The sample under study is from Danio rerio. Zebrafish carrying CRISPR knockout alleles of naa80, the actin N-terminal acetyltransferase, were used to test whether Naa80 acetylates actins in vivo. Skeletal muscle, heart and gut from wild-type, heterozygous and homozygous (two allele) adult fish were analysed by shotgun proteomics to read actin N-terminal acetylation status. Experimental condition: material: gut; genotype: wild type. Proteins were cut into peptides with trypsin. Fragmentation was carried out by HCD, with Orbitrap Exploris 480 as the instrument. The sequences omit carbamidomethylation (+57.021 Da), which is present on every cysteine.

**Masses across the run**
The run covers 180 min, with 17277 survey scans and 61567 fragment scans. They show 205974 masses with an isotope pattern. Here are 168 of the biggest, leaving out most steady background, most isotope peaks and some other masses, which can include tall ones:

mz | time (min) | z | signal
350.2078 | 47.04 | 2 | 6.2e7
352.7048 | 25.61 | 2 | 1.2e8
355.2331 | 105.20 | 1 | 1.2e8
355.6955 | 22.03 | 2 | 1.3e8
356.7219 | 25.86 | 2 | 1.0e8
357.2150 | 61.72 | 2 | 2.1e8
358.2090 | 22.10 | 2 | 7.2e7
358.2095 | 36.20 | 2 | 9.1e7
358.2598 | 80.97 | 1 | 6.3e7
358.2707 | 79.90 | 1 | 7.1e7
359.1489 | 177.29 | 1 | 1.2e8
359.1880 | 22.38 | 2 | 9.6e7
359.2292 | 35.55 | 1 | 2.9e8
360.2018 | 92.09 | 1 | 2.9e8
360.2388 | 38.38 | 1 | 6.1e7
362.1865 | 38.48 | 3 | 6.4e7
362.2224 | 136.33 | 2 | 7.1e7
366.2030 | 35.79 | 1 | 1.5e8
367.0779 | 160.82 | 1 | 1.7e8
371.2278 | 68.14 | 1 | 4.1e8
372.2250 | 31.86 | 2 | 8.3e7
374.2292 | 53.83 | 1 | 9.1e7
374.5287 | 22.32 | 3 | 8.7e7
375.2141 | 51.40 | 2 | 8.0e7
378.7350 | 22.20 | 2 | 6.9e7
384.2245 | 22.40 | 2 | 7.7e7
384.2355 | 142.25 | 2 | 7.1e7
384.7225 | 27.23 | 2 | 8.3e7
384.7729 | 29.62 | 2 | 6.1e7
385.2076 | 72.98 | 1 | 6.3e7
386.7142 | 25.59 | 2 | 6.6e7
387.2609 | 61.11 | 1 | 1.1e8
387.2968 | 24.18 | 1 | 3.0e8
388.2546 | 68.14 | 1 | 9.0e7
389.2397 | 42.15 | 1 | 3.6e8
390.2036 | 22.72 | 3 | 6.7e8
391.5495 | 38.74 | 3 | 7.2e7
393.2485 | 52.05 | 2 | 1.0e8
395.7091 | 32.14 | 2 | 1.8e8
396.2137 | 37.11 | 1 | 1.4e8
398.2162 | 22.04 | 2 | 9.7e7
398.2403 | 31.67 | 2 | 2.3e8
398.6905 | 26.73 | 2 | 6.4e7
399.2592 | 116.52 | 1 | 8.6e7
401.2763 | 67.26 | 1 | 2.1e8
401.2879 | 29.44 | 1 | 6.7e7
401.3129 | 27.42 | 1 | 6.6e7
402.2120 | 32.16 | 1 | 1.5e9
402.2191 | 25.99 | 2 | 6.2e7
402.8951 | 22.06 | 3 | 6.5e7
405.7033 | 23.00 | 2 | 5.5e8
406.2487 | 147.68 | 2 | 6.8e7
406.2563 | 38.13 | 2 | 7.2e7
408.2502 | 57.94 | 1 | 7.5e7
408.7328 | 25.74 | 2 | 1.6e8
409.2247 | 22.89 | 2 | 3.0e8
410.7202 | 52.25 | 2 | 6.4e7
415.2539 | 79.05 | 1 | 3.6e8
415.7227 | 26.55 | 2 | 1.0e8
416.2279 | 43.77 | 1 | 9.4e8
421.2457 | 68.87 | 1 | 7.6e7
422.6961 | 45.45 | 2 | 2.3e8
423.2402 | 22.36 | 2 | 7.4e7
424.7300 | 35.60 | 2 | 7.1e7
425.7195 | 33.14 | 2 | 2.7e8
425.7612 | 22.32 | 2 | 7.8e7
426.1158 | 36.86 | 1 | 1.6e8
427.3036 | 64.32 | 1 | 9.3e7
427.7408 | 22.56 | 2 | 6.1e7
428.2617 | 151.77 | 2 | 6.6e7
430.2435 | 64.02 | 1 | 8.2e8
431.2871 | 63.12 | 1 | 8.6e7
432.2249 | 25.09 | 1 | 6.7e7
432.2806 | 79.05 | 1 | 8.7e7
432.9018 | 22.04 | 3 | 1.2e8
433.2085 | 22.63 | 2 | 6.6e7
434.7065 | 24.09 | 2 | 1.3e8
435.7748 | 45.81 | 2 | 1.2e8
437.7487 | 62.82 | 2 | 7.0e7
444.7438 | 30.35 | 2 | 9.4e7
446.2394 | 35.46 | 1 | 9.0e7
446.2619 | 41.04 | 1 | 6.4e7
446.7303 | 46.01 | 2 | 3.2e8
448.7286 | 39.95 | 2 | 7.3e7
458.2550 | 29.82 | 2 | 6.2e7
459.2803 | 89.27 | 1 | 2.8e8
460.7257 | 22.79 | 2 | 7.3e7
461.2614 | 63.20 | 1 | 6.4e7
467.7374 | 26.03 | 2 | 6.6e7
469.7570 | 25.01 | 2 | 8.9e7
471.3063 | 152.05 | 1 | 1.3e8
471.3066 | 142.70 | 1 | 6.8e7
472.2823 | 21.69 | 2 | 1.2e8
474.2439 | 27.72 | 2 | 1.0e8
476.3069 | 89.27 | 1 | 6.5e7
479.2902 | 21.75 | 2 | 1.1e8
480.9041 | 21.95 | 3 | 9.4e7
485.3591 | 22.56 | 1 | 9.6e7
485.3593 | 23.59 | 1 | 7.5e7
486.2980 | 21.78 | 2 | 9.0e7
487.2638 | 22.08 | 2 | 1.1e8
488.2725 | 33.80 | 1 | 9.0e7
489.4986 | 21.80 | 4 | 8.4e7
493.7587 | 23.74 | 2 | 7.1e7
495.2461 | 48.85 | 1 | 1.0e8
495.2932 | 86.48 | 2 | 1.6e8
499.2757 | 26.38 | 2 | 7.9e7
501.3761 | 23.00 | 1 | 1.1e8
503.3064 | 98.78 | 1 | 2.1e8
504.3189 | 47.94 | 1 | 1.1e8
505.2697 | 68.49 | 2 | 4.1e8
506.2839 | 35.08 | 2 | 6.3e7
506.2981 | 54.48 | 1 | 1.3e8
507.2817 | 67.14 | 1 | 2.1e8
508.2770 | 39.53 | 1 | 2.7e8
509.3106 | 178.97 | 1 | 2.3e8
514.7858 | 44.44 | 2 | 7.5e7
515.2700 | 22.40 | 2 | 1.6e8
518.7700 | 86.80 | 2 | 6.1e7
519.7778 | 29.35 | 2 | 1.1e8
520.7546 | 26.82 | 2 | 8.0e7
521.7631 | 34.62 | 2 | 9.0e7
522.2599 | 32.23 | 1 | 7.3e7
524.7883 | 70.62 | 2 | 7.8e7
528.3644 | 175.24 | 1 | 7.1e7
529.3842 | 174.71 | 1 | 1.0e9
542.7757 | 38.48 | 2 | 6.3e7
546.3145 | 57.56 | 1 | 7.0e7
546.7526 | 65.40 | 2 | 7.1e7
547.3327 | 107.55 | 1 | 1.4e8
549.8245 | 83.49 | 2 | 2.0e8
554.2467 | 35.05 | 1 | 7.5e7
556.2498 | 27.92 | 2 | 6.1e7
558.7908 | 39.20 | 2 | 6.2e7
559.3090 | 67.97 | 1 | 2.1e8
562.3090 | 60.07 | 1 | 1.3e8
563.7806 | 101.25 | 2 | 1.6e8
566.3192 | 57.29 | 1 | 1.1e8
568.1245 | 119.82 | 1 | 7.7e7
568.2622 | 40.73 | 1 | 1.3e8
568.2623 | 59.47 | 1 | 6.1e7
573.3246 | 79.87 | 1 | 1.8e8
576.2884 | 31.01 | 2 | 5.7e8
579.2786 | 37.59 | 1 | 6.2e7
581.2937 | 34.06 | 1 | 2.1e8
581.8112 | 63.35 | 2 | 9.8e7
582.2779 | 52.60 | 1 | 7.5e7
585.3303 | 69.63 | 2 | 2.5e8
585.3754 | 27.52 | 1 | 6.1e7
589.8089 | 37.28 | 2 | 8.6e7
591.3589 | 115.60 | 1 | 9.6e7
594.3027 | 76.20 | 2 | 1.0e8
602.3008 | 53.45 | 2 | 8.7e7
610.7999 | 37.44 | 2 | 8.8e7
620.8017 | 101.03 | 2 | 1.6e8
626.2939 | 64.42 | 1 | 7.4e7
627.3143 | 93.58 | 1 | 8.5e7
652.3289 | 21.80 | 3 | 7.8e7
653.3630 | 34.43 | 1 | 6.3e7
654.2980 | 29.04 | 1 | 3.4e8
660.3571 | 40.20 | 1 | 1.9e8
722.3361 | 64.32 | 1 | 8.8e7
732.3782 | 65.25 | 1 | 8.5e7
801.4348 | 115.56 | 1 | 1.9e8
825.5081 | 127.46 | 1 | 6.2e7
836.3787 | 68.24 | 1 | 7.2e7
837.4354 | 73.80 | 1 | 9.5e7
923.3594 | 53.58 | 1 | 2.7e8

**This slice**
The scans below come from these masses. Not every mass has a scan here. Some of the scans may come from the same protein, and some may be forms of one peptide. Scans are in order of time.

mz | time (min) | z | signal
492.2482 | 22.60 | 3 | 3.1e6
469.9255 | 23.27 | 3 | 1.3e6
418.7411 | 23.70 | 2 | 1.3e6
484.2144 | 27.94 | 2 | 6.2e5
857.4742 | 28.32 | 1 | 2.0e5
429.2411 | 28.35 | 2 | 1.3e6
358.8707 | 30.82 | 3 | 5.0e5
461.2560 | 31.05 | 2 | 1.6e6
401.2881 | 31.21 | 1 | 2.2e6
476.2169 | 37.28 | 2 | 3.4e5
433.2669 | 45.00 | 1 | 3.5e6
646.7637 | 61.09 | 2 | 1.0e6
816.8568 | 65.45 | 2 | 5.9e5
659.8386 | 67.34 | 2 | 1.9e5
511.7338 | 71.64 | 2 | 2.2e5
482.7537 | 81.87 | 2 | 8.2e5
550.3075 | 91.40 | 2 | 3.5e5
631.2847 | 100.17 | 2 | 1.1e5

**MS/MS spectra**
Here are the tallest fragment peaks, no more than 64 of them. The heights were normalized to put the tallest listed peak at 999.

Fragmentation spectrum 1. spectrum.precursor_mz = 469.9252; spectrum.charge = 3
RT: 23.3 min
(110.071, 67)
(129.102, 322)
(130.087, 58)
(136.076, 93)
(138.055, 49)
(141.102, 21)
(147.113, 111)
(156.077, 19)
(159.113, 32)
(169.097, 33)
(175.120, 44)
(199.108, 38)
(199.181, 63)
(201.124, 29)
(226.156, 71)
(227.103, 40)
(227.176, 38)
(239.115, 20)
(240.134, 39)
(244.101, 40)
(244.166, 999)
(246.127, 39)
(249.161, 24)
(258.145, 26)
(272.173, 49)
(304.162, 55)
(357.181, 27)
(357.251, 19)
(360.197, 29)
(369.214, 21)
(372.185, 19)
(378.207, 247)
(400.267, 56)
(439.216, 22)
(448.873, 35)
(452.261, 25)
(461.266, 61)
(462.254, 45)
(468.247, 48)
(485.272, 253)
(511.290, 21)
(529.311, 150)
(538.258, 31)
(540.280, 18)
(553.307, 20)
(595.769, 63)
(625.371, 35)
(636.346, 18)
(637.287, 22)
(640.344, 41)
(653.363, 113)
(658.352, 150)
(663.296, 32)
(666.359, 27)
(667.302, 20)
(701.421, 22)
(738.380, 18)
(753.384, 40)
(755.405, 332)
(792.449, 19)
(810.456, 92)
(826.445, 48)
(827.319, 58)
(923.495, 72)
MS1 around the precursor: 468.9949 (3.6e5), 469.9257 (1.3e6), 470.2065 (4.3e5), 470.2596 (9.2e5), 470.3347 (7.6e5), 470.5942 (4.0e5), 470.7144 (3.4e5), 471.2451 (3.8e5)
Candidate peptides:
1. KQDLPAPEEKPR (near certain)
Interpreted peaks: 175.120: y1, 240.134: b2-NH3, 272.173: y2, 372.185: b3, 378.207: y6²⁺, 400.267: y3, 462.254: y8²⁺, 468.247: b4-NH3, 485.272: b4, 529.311: y4, 625.371: a6, 640.344: y11²⁺, 653.363: b6, 658.352: y5, 738.380: y6-NH3, 755.405: y6, 826.445: y7, 923.495: y8

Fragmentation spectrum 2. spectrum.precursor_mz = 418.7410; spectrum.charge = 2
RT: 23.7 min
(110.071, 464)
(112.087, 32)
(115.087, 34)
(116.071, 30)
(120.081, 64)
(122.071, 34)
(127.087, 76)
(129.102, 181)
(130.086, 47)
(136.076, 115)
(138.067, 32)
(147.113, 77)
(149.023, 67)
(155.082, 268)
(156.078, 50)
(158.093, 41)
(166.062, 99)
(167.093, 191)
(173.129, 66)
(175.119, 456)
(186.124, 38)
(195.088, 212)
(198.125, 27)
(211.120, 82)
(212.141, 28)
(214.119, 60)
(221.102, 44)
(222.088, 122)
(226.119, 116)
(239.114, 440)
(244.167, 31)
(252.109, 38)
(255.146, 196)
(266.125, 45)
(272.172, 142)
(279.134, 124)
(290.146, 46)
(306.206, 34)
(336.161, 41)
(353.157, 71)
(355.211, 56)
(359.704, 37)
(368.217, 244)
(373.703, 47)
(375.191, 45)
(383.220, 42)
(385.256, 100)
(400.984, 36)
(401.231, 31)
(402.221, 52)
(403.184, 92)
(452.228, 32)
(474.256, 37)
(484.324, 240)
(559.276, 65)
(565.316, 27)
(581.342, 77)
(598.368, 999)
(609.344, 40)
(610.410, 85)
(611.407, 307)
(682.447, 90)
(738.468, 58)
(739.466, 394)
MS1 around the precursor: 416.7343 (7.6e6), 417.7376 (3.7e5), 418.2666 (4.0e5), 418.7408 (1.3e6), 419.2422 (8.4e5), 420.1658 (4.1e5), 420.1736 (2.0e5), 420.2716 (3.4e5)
Candidate peptides:
1. THNVLPR (near certain)
Interpreted peaks: 110.071: Imm-H, 112.087: Imm-R-NH3, 158.093: y1-NH3, 175.119: y1, 186.124: internal-NV-CO, 211.120: a2, 214.119: internal-NV, 221.102: b2-H2O, 239.114: b2, 252.109: internal-HN, 255.146: y2-NH3, 272.172: y2, 353.157: b3, 359.704: y6-NH3²⁺, 368.217: y6²⁺, 385.256: y3, 452.228: b4, 484.324: y4, 565.316: b5, 581.342: y5-NH3, 598.368: y5

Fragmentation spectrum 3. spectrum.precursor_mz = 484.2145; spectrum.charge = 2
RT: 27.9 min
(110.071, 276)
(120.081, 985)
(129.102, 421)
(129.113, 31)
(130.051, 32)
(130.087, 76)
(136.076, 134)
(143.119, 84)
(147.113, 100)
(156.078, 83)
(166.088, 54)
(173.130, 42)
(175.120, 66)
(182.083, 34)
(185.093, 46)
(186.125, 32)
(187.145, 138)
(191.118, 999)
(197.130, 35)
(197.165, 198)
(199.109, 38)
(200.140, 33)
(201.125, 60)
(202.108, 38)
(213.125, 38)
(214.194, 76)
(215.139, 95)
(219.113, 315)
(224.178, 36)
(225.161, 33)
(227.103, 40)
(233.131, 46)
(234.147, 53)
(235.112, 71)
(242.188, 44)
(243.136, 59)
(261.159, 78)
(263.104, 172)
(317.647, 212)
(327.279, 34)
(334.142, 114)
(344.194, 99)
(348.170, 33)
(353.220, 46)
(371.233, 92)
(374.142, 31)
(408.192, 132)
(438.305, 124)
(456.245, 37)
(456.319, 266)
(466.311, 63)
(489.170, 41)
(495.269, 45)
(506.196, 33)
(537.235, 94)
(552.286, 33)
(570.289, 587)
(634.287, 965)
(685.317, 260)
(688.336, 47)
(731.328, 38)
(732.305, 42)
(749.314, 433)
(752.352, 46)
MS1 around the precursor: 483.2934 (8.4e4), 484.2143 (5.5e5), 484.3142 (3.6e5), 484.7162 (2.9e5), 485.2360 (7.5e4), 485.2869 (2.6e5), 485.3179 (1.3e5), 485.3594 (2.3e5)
Candidate peptides:
1. AFDPEM[+15.9949]GGK (near certain)
Interpreted peaks: 120.081: Imm-F, 129.102: y1-H2O, 130.087: y1-NH3, 147.113: y1, 186.125: y2-H2O, 191.118: a2, 199.109: internal-PE-CO, 219.113: b2, 227.103: internal-PE, 261.159: y3, 263.104: internal-FD, 317.647: y6²⁺, 334.142: b3, 344.194: y4-CH4SO, 408.192: y4, 489.170: internal-DPEM[+15.9949], 537.235: y5, 570.289: y6-CH4SO, 634.287: y6, 685.317: y7-CH4SO, 749.314: y7

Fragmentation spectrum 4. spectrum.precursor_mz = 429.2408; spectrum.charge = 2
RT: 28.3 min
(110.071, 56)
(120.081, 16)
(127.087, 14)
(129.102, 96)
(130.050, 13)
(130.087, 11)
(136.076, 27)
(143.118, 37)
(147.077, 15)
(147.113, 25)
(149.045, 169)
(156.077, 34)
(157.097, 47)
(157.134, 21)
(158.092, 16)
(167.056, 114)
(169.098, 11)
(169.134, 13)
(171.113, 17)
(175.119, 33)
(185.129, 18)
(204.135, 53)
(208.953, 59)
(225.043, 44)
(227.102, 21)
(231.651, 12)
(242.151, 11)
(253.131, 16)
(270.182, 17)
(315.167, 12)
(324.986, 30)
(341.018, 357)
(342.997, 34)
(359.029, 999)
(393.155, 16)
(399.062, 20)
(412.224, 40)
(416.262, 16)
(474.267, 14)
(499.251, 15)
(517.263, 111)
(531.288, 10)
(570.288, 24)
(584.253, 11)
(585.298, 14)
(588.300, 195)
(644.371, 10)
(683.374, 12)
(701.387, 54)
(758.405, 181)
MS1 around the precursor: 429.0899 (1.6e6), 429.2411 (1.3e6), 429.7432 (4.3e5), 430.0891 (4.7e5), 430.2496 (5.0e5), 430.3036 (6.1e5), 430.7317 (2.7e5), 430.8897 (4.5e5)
Candidate peptides:
1. VGIASPEGK (near certain)
Interpreted peaks: 129.102: a2, 130.087: y1-NH3, 147.113: y1, 157.097: b2, 204.135: y2, 242.151: internal-GIA, 270.182: b3, 315.167: y3-H2O, 412.224: y4-H2O, 499.251: y5-H2O, 517.263: y5, 570.288: y6-H2O, 588.300: y6, 683.374: y7-H2O, 701.387: y7, 758.405: y8

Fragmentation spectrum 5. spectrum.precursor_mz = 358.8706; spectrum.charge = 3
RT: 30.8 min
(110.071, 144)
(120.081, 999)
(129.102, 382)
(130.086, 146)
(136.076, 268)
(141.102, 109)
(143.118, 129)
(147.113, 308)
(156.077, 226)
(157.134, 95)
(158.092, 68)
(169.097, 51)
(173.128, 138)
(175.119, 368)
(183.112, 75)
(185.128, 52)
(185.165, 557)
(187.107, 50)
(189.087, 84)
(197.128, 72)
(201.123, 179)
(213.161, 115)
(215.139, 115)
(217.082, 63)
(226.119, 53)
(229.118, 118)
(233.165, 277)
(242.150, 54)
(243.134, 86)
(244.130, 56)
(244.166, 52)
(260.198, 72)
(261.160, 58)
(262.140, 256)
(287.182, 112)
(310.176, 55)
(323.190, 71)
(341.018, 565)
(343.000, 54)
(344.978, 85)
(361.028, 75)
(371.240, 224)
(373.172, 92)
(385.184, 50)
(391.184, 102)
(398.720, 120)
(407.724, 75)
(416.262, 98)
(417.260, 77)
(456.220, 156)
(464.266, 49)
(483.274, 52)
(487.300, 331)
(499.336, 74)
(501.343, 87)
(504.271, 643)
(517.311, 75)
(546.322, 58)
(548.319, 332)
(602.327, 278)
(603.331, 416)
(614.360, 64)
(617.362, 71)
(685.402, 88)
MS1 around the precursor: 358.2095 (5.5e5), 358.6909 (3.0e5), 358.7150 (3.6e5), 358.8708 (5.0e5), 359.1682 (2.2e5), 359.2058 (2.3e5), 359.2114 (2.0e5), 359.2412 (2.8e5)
Candidate peptides:
1. FLEADKPVR (near certain)
Interpreted peaks: 120.081: Imm-F, 158.092: y1-NH3, 175.119: y1, 233.165: a2, 261.160: b2, 371.240: y3, 398.720: y7-H2O²⁺, 407.724: y7²⁺, 464.266: y8²⁺, 499.336: y4, 614.360: y5, 685.402: y6

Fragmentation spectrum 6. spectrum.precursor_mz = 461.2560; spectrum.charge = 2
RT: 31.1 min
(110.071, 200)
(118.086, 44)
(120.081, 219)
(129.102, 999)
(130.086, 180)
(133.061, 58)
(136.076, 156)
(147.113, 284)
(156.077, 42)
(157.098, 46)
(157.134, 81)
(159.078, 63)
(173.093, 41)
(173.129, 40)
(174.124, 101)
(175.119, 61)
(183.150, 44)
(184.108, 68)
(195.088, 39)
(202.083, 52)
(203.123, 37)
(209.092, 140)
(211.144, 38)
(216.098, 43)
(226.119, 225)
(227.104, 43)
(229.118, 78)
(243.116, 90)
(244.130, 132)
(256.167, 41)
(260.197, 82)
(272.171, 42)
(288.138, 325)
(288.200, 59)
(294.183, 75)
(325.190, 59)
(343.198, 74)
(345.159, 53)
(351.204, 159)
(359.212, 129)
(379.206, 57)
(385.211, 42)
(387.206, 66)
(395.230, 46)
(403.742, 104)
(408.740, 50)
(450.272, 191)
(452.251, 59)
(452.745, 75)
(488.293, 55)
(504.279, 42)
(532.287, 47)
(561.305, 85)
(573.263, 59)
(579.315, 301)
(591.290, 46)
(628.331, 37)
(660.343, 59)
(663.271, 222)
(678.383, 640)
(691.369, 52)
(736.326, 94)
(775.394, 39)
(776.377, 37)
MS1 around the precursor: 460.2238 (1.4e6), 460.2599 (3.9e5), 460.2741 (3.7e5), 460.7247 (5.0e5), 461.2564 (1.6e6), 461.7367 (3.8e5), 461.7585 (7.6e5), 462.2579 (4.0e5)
Candidate peptides:
1. KDVVEGFK (very likely)
2. DKVVEGFK (long shot)
Interpreted peaks for the first candidate: 120.081: Imm-F, 129.102: y1-H2O, 130.086: y1-NH3, 147.113: y1, 226.119: b2-H2O, 227.104: b2-NH3, 244.130: b2, 294.183: y2, 325.190: b3-H2O, 343.198: b3, 351.204: y3, 385.211: internal-VVEG, 452.251: p-H2O²⁺, 452.745: p-NH3²⁺, 561.305: y5-H2O, 579.315: y5, 628.331: b6, 678.383: y6, 775.394: b7, 776.377: y7-NH3

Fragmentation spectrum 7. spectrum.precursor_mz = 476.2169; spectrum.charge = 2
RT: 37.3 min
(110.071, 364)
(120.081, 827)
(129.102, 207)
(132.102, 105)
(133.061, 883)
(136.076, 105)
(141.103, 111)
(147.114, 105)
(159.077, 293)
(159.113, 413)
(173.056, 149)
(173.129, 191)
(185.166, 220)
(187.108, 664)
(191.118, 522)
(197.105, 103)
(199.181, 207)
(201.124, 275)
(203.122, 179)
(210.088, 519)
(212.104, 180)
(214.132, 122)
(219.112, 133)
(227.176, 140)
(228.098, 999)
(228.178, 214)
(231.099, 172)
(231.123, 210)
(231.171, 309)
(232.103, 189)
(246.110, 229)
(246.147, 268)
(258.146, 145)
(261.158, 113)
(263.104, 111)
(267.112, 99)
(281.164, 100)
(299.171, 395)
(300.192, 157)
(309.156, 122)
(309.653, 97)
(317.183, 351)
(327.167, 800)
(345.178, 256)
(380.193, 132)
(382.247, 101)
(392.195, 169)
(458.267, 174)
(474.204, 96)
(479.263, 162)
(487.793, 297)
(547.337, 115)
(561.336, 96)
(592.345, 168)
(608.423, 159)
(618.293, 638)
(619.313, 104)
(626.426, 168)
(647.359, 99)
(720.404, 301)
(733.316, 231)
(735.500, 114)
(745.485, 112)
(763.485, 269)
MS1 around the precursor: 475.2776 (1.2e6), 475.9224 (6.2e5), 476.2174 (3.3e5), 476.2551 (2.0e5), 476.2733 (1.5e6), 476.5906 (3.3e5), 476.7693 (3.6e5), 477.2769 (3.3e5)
Against scan 3, this peptide measures about 16.00 Da lighter. The peaks in common include scan 3's b2, y1 and y3. Shifted by that mass, divided by the ion's charge: that scan's y4 to 392.195, y6 to 618.293, y6²⁺ to 309.653, y7 to 733.316.
Candidate peptides:
1. AFDPEMGGK (near certain)
Interpreted peaks: 120.081: Imm-F, 129.102: y1-H2O, 147.114: y1, 187.108: y2-NH3, 191.118: a2, 219.112: b2, 261.158: y3, 309.653: y6²⁺, 392.195: y4, 618.293: y6, 733.316: y7

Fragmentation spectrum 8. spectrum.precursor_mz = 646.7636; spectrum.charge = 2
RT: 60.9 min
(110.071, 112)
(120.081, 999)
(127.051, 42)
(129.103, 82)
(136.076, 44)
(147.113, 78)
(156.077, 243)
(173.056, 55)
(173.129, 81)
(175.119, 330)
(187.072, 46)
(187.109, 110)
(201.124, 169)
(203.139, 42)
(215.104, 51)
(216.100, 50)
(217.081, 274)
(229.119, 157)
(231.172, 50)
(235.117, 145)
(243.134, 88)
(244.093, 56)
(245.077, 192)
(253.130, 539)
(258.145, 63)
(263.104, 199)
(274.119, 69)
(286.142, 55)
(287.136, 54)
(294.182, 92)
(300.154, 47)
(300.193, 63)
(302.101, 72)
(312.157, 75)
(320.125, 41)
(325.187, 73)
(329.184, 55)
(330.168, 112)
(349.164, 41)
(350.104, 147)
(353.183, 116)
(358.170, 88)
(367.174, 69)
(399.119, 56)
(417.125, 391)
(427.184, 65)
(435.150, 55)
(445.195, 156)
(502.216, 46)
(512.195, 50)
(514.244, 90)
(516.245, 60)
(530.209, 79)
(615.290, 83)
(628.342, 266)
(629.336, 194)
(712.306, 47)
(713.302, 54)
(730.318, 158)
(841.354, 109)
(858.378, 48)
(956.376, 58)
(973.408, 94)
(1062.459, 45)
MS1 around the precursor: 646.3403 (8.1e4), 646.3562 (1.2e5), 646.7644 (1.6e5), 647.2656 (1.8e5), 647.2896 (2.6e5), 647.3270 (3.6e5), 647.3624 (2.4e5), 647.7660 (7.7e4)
Candidate peptides:
1. GDFDQDTFNPH (near certain)
Interpreted peaks: 110.071: Imm-H, 120.081: Imm-F, 156.077: y1, 173.056: b2, 253.130: y2, 320.125: b3, 349.164: y3-H2O, 367.174: y3, 435.150: b4, 514.244: y4, 615.290: y5, 712.306: y6-H2O, 730.318: y6, 841.354: y7-NH3, 858.378: y7, 956.376: y8-NH3, 973.408: y8

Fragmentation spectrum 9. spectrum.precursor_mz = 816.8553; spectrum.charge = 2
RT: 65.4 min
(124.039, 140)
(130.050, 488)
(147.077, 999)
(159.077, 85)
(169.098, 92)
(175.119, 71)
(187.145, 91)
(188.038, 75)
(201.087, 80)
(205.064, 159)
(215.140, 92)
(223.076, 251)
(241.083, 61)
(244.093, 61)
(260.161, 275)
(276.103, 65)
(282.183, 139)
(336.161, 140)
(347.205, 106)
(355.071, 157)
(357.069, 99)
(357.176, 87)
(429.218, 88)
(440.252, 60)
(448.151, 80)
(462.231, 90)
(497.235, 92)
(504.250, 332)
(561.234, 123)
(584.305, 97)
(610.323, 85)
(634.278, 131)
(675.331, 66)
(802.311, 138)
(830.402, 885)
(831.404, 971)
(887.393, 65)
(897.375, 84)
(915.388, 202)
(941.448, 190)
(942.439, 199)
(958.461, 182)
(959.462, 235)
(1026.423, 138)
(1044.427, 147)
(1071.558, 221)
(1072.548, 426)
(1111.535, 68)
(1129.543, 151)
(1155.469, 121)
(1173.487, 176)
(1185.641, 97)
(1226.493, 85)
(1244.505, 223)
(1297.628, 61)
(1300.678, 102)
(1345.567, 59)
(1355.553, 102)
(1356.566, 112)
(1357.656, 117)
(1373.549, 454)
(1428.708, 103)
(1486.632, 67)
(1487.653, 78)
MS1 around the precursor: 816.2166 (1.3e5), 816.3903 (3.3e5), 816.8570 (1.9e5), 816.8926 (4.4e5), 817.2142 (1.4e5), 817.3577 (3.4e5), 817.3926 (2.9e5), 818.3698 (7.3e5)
Candidate peptides:
1. EEQYDHLEEAEIQ (near certain)
Interpreted peaks: 130.050: y1-NH3, 147.077: y1, 201.087: internal-EA, 241.083: b2-H2O, 260.161: y2, 802.311: b6, 831.404: y7, 887.393: a7, 897.375: b7-H2O, 915.388: b7, 1026.423: b8-H2O, 1044.427: b8, 1155.469: b9-H2O, 1173.487: b9, 1226.493: b10-H2O, 1244.505: b10, 1355.553: b11-H2O, 1356.566: b11-H2O M+1, 1373.549: b11, 1486.632: b12

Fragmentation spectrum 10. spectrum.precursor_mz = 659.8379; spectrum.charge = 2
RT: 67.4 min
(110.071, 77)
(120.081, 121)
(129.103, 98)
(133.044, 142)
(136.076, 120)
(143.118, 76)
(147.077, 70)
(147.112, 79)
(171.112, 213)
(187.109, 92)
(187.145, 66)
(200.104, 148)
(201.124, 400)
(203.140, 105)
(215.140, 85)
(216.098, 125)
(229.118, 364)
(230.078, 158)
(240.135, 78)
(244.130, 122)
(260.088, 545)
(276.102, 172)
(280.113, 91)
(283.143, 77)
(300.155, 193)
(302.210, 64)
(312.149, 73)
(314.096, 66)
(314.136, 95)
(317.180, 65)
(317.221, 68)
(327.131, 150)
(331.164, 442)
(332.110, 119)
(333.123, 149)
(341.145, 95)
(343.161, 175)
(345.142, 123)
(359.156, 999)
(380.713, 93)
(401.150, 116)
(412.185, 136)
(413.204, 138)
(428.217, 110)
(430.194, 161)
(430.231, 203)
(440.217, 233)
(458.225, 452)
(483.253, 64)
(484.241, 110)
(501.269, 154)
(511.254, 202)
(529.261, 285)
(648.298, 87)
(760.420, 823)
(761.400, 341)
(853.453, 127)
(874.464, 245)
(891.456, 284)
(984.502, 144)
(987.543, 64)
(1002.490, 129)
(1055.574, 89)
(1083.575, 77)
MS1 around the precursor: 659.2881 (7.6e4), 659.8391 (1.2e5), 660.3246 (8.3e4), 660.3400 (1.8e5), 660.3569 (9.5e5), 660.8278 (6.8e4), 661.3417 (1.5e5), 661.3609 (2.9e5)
Candidate peptides:
1. DLAQMPSGTTGLK (near certain)
Interpreted peaks: 129.103: y1-H2O, 147.112: y1, 201.124: a2, 229.118: b2, 300.155: b3, 317.221: y3, 343.161: internal-PSGT, 380.713: y8²⁺, 428.217: b4, 760.420: y8, 891.456: y9, 1002.490: y10-NH3

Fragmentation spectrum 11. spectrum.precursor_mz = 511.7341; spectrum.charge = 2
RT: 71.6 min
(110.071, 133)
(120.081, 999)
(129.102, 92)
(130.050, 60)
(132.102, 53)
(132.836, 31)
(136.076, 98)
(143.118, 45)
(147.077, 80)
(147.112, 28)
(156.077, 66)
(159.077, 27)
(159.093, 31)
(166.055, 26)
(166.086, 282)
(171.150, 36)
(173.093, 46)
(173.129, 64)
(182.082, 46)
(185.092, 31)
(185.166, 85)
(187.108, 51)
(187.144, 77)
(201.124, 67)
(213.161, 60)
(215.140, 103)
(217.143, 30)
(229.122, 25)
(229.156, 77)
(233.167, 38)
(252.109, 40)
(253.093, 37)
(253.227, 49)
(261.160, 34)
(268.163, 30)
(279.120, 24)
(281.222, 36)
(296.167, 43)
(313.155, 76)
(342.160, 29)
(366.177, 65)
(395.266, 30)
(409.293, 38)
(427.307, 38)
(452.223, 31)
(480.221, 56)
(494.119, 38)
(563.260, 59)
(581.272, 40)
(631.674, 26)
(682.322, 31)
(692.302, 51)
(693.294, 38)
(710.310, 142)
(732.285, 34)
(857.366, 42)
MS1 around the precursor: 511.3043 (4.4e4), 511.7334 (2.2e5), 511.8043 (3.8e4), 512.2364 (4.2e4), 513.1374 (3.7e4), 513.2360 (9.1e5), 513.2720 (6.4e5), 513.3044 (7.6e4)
Candidate peptides:
1. LDHNTEFF (near certain)
Interpreted peaks: 110.071: Imm-H, 120.081: Imm-F, 166.086: y1, 201.124: a2, 252.109: internal-HN, 253.093: internal-DH, 313.155: y2, 366.177: b3, 452.223: a4, 480.221: b4, 563.260: b5-H2O, 581.272: b5, 692.302: b6-H2O, 710.310: b6

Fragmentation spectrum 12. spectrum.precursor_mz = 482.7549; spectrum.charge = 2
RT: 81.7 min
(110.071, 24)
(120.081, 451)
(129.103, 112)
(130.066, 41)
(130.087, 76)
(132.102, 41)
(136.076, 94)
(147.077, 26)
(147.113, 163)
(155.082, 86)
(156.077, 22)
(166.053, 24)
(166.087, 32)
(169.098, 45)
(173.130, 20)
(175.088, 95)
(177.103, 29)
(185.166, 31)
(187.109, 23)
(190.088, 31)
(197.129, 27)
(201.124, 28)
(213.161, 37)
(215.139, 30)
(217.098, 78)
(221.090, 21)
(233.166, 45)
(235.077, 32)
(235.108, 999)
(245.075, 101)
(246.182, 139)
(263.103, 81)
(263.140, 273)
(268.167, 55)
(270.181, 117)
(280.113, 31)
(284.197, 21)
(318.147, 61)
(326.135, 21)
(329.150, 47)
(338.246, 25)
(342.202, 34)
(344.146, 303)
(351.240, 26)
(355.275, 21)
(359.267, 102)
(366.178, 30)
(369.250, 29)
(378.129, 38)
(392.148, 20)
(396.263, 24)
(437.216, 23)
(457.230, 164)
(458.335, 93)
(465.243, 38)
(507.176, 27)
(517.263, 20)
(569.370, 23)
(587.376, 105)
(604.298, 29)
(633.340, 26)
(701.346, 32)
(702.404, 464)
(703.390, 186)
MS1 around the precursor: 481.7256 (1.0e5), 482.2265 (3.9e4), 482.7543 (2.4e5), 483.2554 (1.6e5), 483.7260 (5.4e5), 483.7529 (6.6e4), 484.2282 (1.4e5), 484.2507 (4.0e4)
Candidate peptides:
1. DFDEVLVK (near certain)
Interpreted peaks: 120.081: Imm-F, 129.103: y1-H2O, 130.087: y1-NH3, 147.113: y1, 185.166: internal-VL-CO, 213.161: internal-VL, 235.108: a2, 245.075: internal-DE, 246.182: y2, 263.103: b2, 326.135: internal-DEV-H2O, 342.202: internal-EVL, 344.146: internal-DEV, 359.267: y3, 378.129: b3, 392.148: internal-FDE, 457.230: internal-DEVL, 458.335: y4, 507.176: b4, 569.370: y5-H2O, 587.376: y5, 702.404: y6

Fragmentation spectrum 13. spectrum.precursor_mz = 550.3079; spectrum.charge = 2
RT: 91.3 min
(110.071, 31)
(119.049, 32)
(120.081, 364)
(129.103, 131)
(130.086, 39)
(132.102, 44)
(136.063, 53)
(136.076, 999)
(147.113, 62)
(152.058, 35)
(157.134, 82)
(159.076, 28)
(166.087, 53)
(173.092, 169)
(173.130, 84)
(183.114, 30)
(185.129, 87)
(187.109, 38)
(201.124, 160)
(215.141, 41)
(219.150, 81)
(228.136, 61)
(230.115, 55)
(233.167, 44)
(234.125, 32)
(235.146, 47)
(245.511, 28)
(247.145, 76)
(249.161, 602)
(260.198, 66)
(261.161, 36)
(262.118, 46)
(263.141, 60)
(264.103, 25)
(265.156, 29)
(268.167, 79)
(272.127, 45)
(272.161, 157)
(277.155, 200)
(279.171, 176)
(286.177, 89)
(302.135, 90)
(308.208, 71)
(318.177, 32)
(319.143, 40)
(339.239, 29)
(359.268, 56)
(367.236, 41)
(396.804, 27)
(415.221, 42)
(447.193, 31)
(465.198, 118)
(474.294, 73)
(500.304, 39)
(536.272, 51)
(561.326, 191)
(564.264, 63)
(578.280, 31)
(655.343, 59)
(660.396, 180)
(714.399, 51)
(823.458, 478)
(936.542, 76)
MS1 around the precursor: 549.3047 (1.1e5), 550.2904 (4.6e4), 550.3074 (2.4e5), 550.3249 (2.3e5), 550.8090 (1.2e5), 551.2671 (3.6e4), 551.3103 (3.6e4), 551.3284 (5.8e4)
Candidate peptides:
1. YLYVSDVLK (near certain)
Interpreted peaks: 129.103: y1-H2O, 130.086: y1-NH3, 136.076: Imm-Y, 147.113: y1, 187.109: internal-VS, 235.146: internal-YV-CO, 249.161: a2, 260.198: y2, 263.141: internal-YV, 272.161: y5-H2O²⁺, 277.155: b2, 302.135: internal-VSD, 359.268: y3, 415.221: internal-SDVL, 465.198: internal-YVSD, 474.294: y4, 561.326: y5, 660.396: y6, 823.458: y7, 936.542: y8

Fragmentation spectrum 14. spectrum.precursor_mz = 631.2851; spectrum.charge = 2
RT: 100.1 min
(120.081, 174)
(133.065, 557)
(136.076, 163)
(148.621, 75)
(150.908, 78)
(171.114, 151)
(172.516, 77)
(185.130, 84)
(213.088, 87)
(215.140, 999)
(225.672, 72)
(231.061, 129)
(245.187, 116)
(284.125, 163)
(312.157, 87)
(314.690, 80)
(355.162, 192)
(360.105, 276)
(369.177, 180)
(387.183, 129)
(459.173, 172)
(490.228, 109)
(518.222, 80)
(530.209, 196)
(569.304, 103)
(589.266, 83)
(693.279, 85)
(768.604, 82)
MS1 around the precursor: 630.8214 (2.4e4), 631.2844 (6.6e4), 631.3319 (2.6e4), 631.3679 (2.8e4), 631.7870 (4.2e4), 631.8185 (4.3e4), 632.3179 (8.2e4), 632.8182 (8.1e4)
Candidate peptides:
1. DDEVAYPDAAPV (near certain)
Interpreted peaks: 136.076: Imm-Y, 171.114: internal-VA, 213.088: internal-PD, 215.140: y2, 231.061: b2, 284.125: internal-PDA, 355.162: internal-PDAA, 360.105: b3, 459.173: b4, 530.209: b5, 569.304: y6, 693.279: b6

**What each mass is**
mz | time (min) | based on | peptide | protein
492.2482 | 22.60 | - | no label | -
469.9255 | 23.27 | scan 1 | KQDLPAPEEKPR | hspa4b
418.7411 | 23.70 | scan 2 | THNVLPR | gbe1b
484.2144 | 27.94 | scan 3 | AFDPEM[+15.9949]GGK | hspa4b
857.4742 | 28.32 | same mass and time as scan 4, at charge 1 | VGIASPEGK | gbe1b
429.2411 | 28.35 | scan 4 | VGIASPEGK | gbe1b
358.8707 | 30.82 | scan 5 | FLEADKPVR | mtarc1
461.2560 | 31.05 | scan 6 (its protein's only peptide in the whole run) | KDVVEGFK | cdon (rests on one peptide)
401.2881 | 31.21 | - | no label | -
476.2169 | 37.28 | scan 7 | AFDPEMGGK | hspa4b
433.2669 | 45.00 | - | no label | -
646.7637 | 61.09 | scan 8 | GDFDQDTFNPH | pon1
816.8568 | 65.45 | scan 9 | EEQYDHLEEAEIQ | hspa4b
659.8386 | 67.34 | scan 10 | DLAQMPSGTTGLK | hspa4b
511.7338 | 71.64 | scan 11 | LDHNTEFF | gbe1b
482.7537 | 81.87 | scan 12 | DFDEVLVK | a variant or close relative of hspa4b
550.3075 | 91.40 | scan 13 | YLYVSDVLK | pon1
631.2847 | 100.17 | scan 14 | DDEVAYPDAAPV | mtarc1

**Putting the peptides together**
- Scans 1, 3, 7, 9, 10 and 12: 5 peptides of Heat shock 70 kDa protein 4 (hspa4b, Q7ZUM5) or of its close relatives.
- Scans 2, 4 and 11: 3 peptides of 1,4-alpha-glucan branching enzyme (gbe1b, A0AB32T5K7). These scans cover residues 189-197, 205-211 and 648-655 of its 689 residues.
- Scans 5 and 14: 2 peptides of Mitochondrial amidoxime-reducing component 1 (mtarc1, Q58EJ9). These scans cover residues 163-171 and 194-205 of its 325 residues.
- Scans 8 and 13: 2 peptides of Paraoxonase (pon1, Q66JN5). These scans cover residues 104-114 and 234-242 of its 356 residues.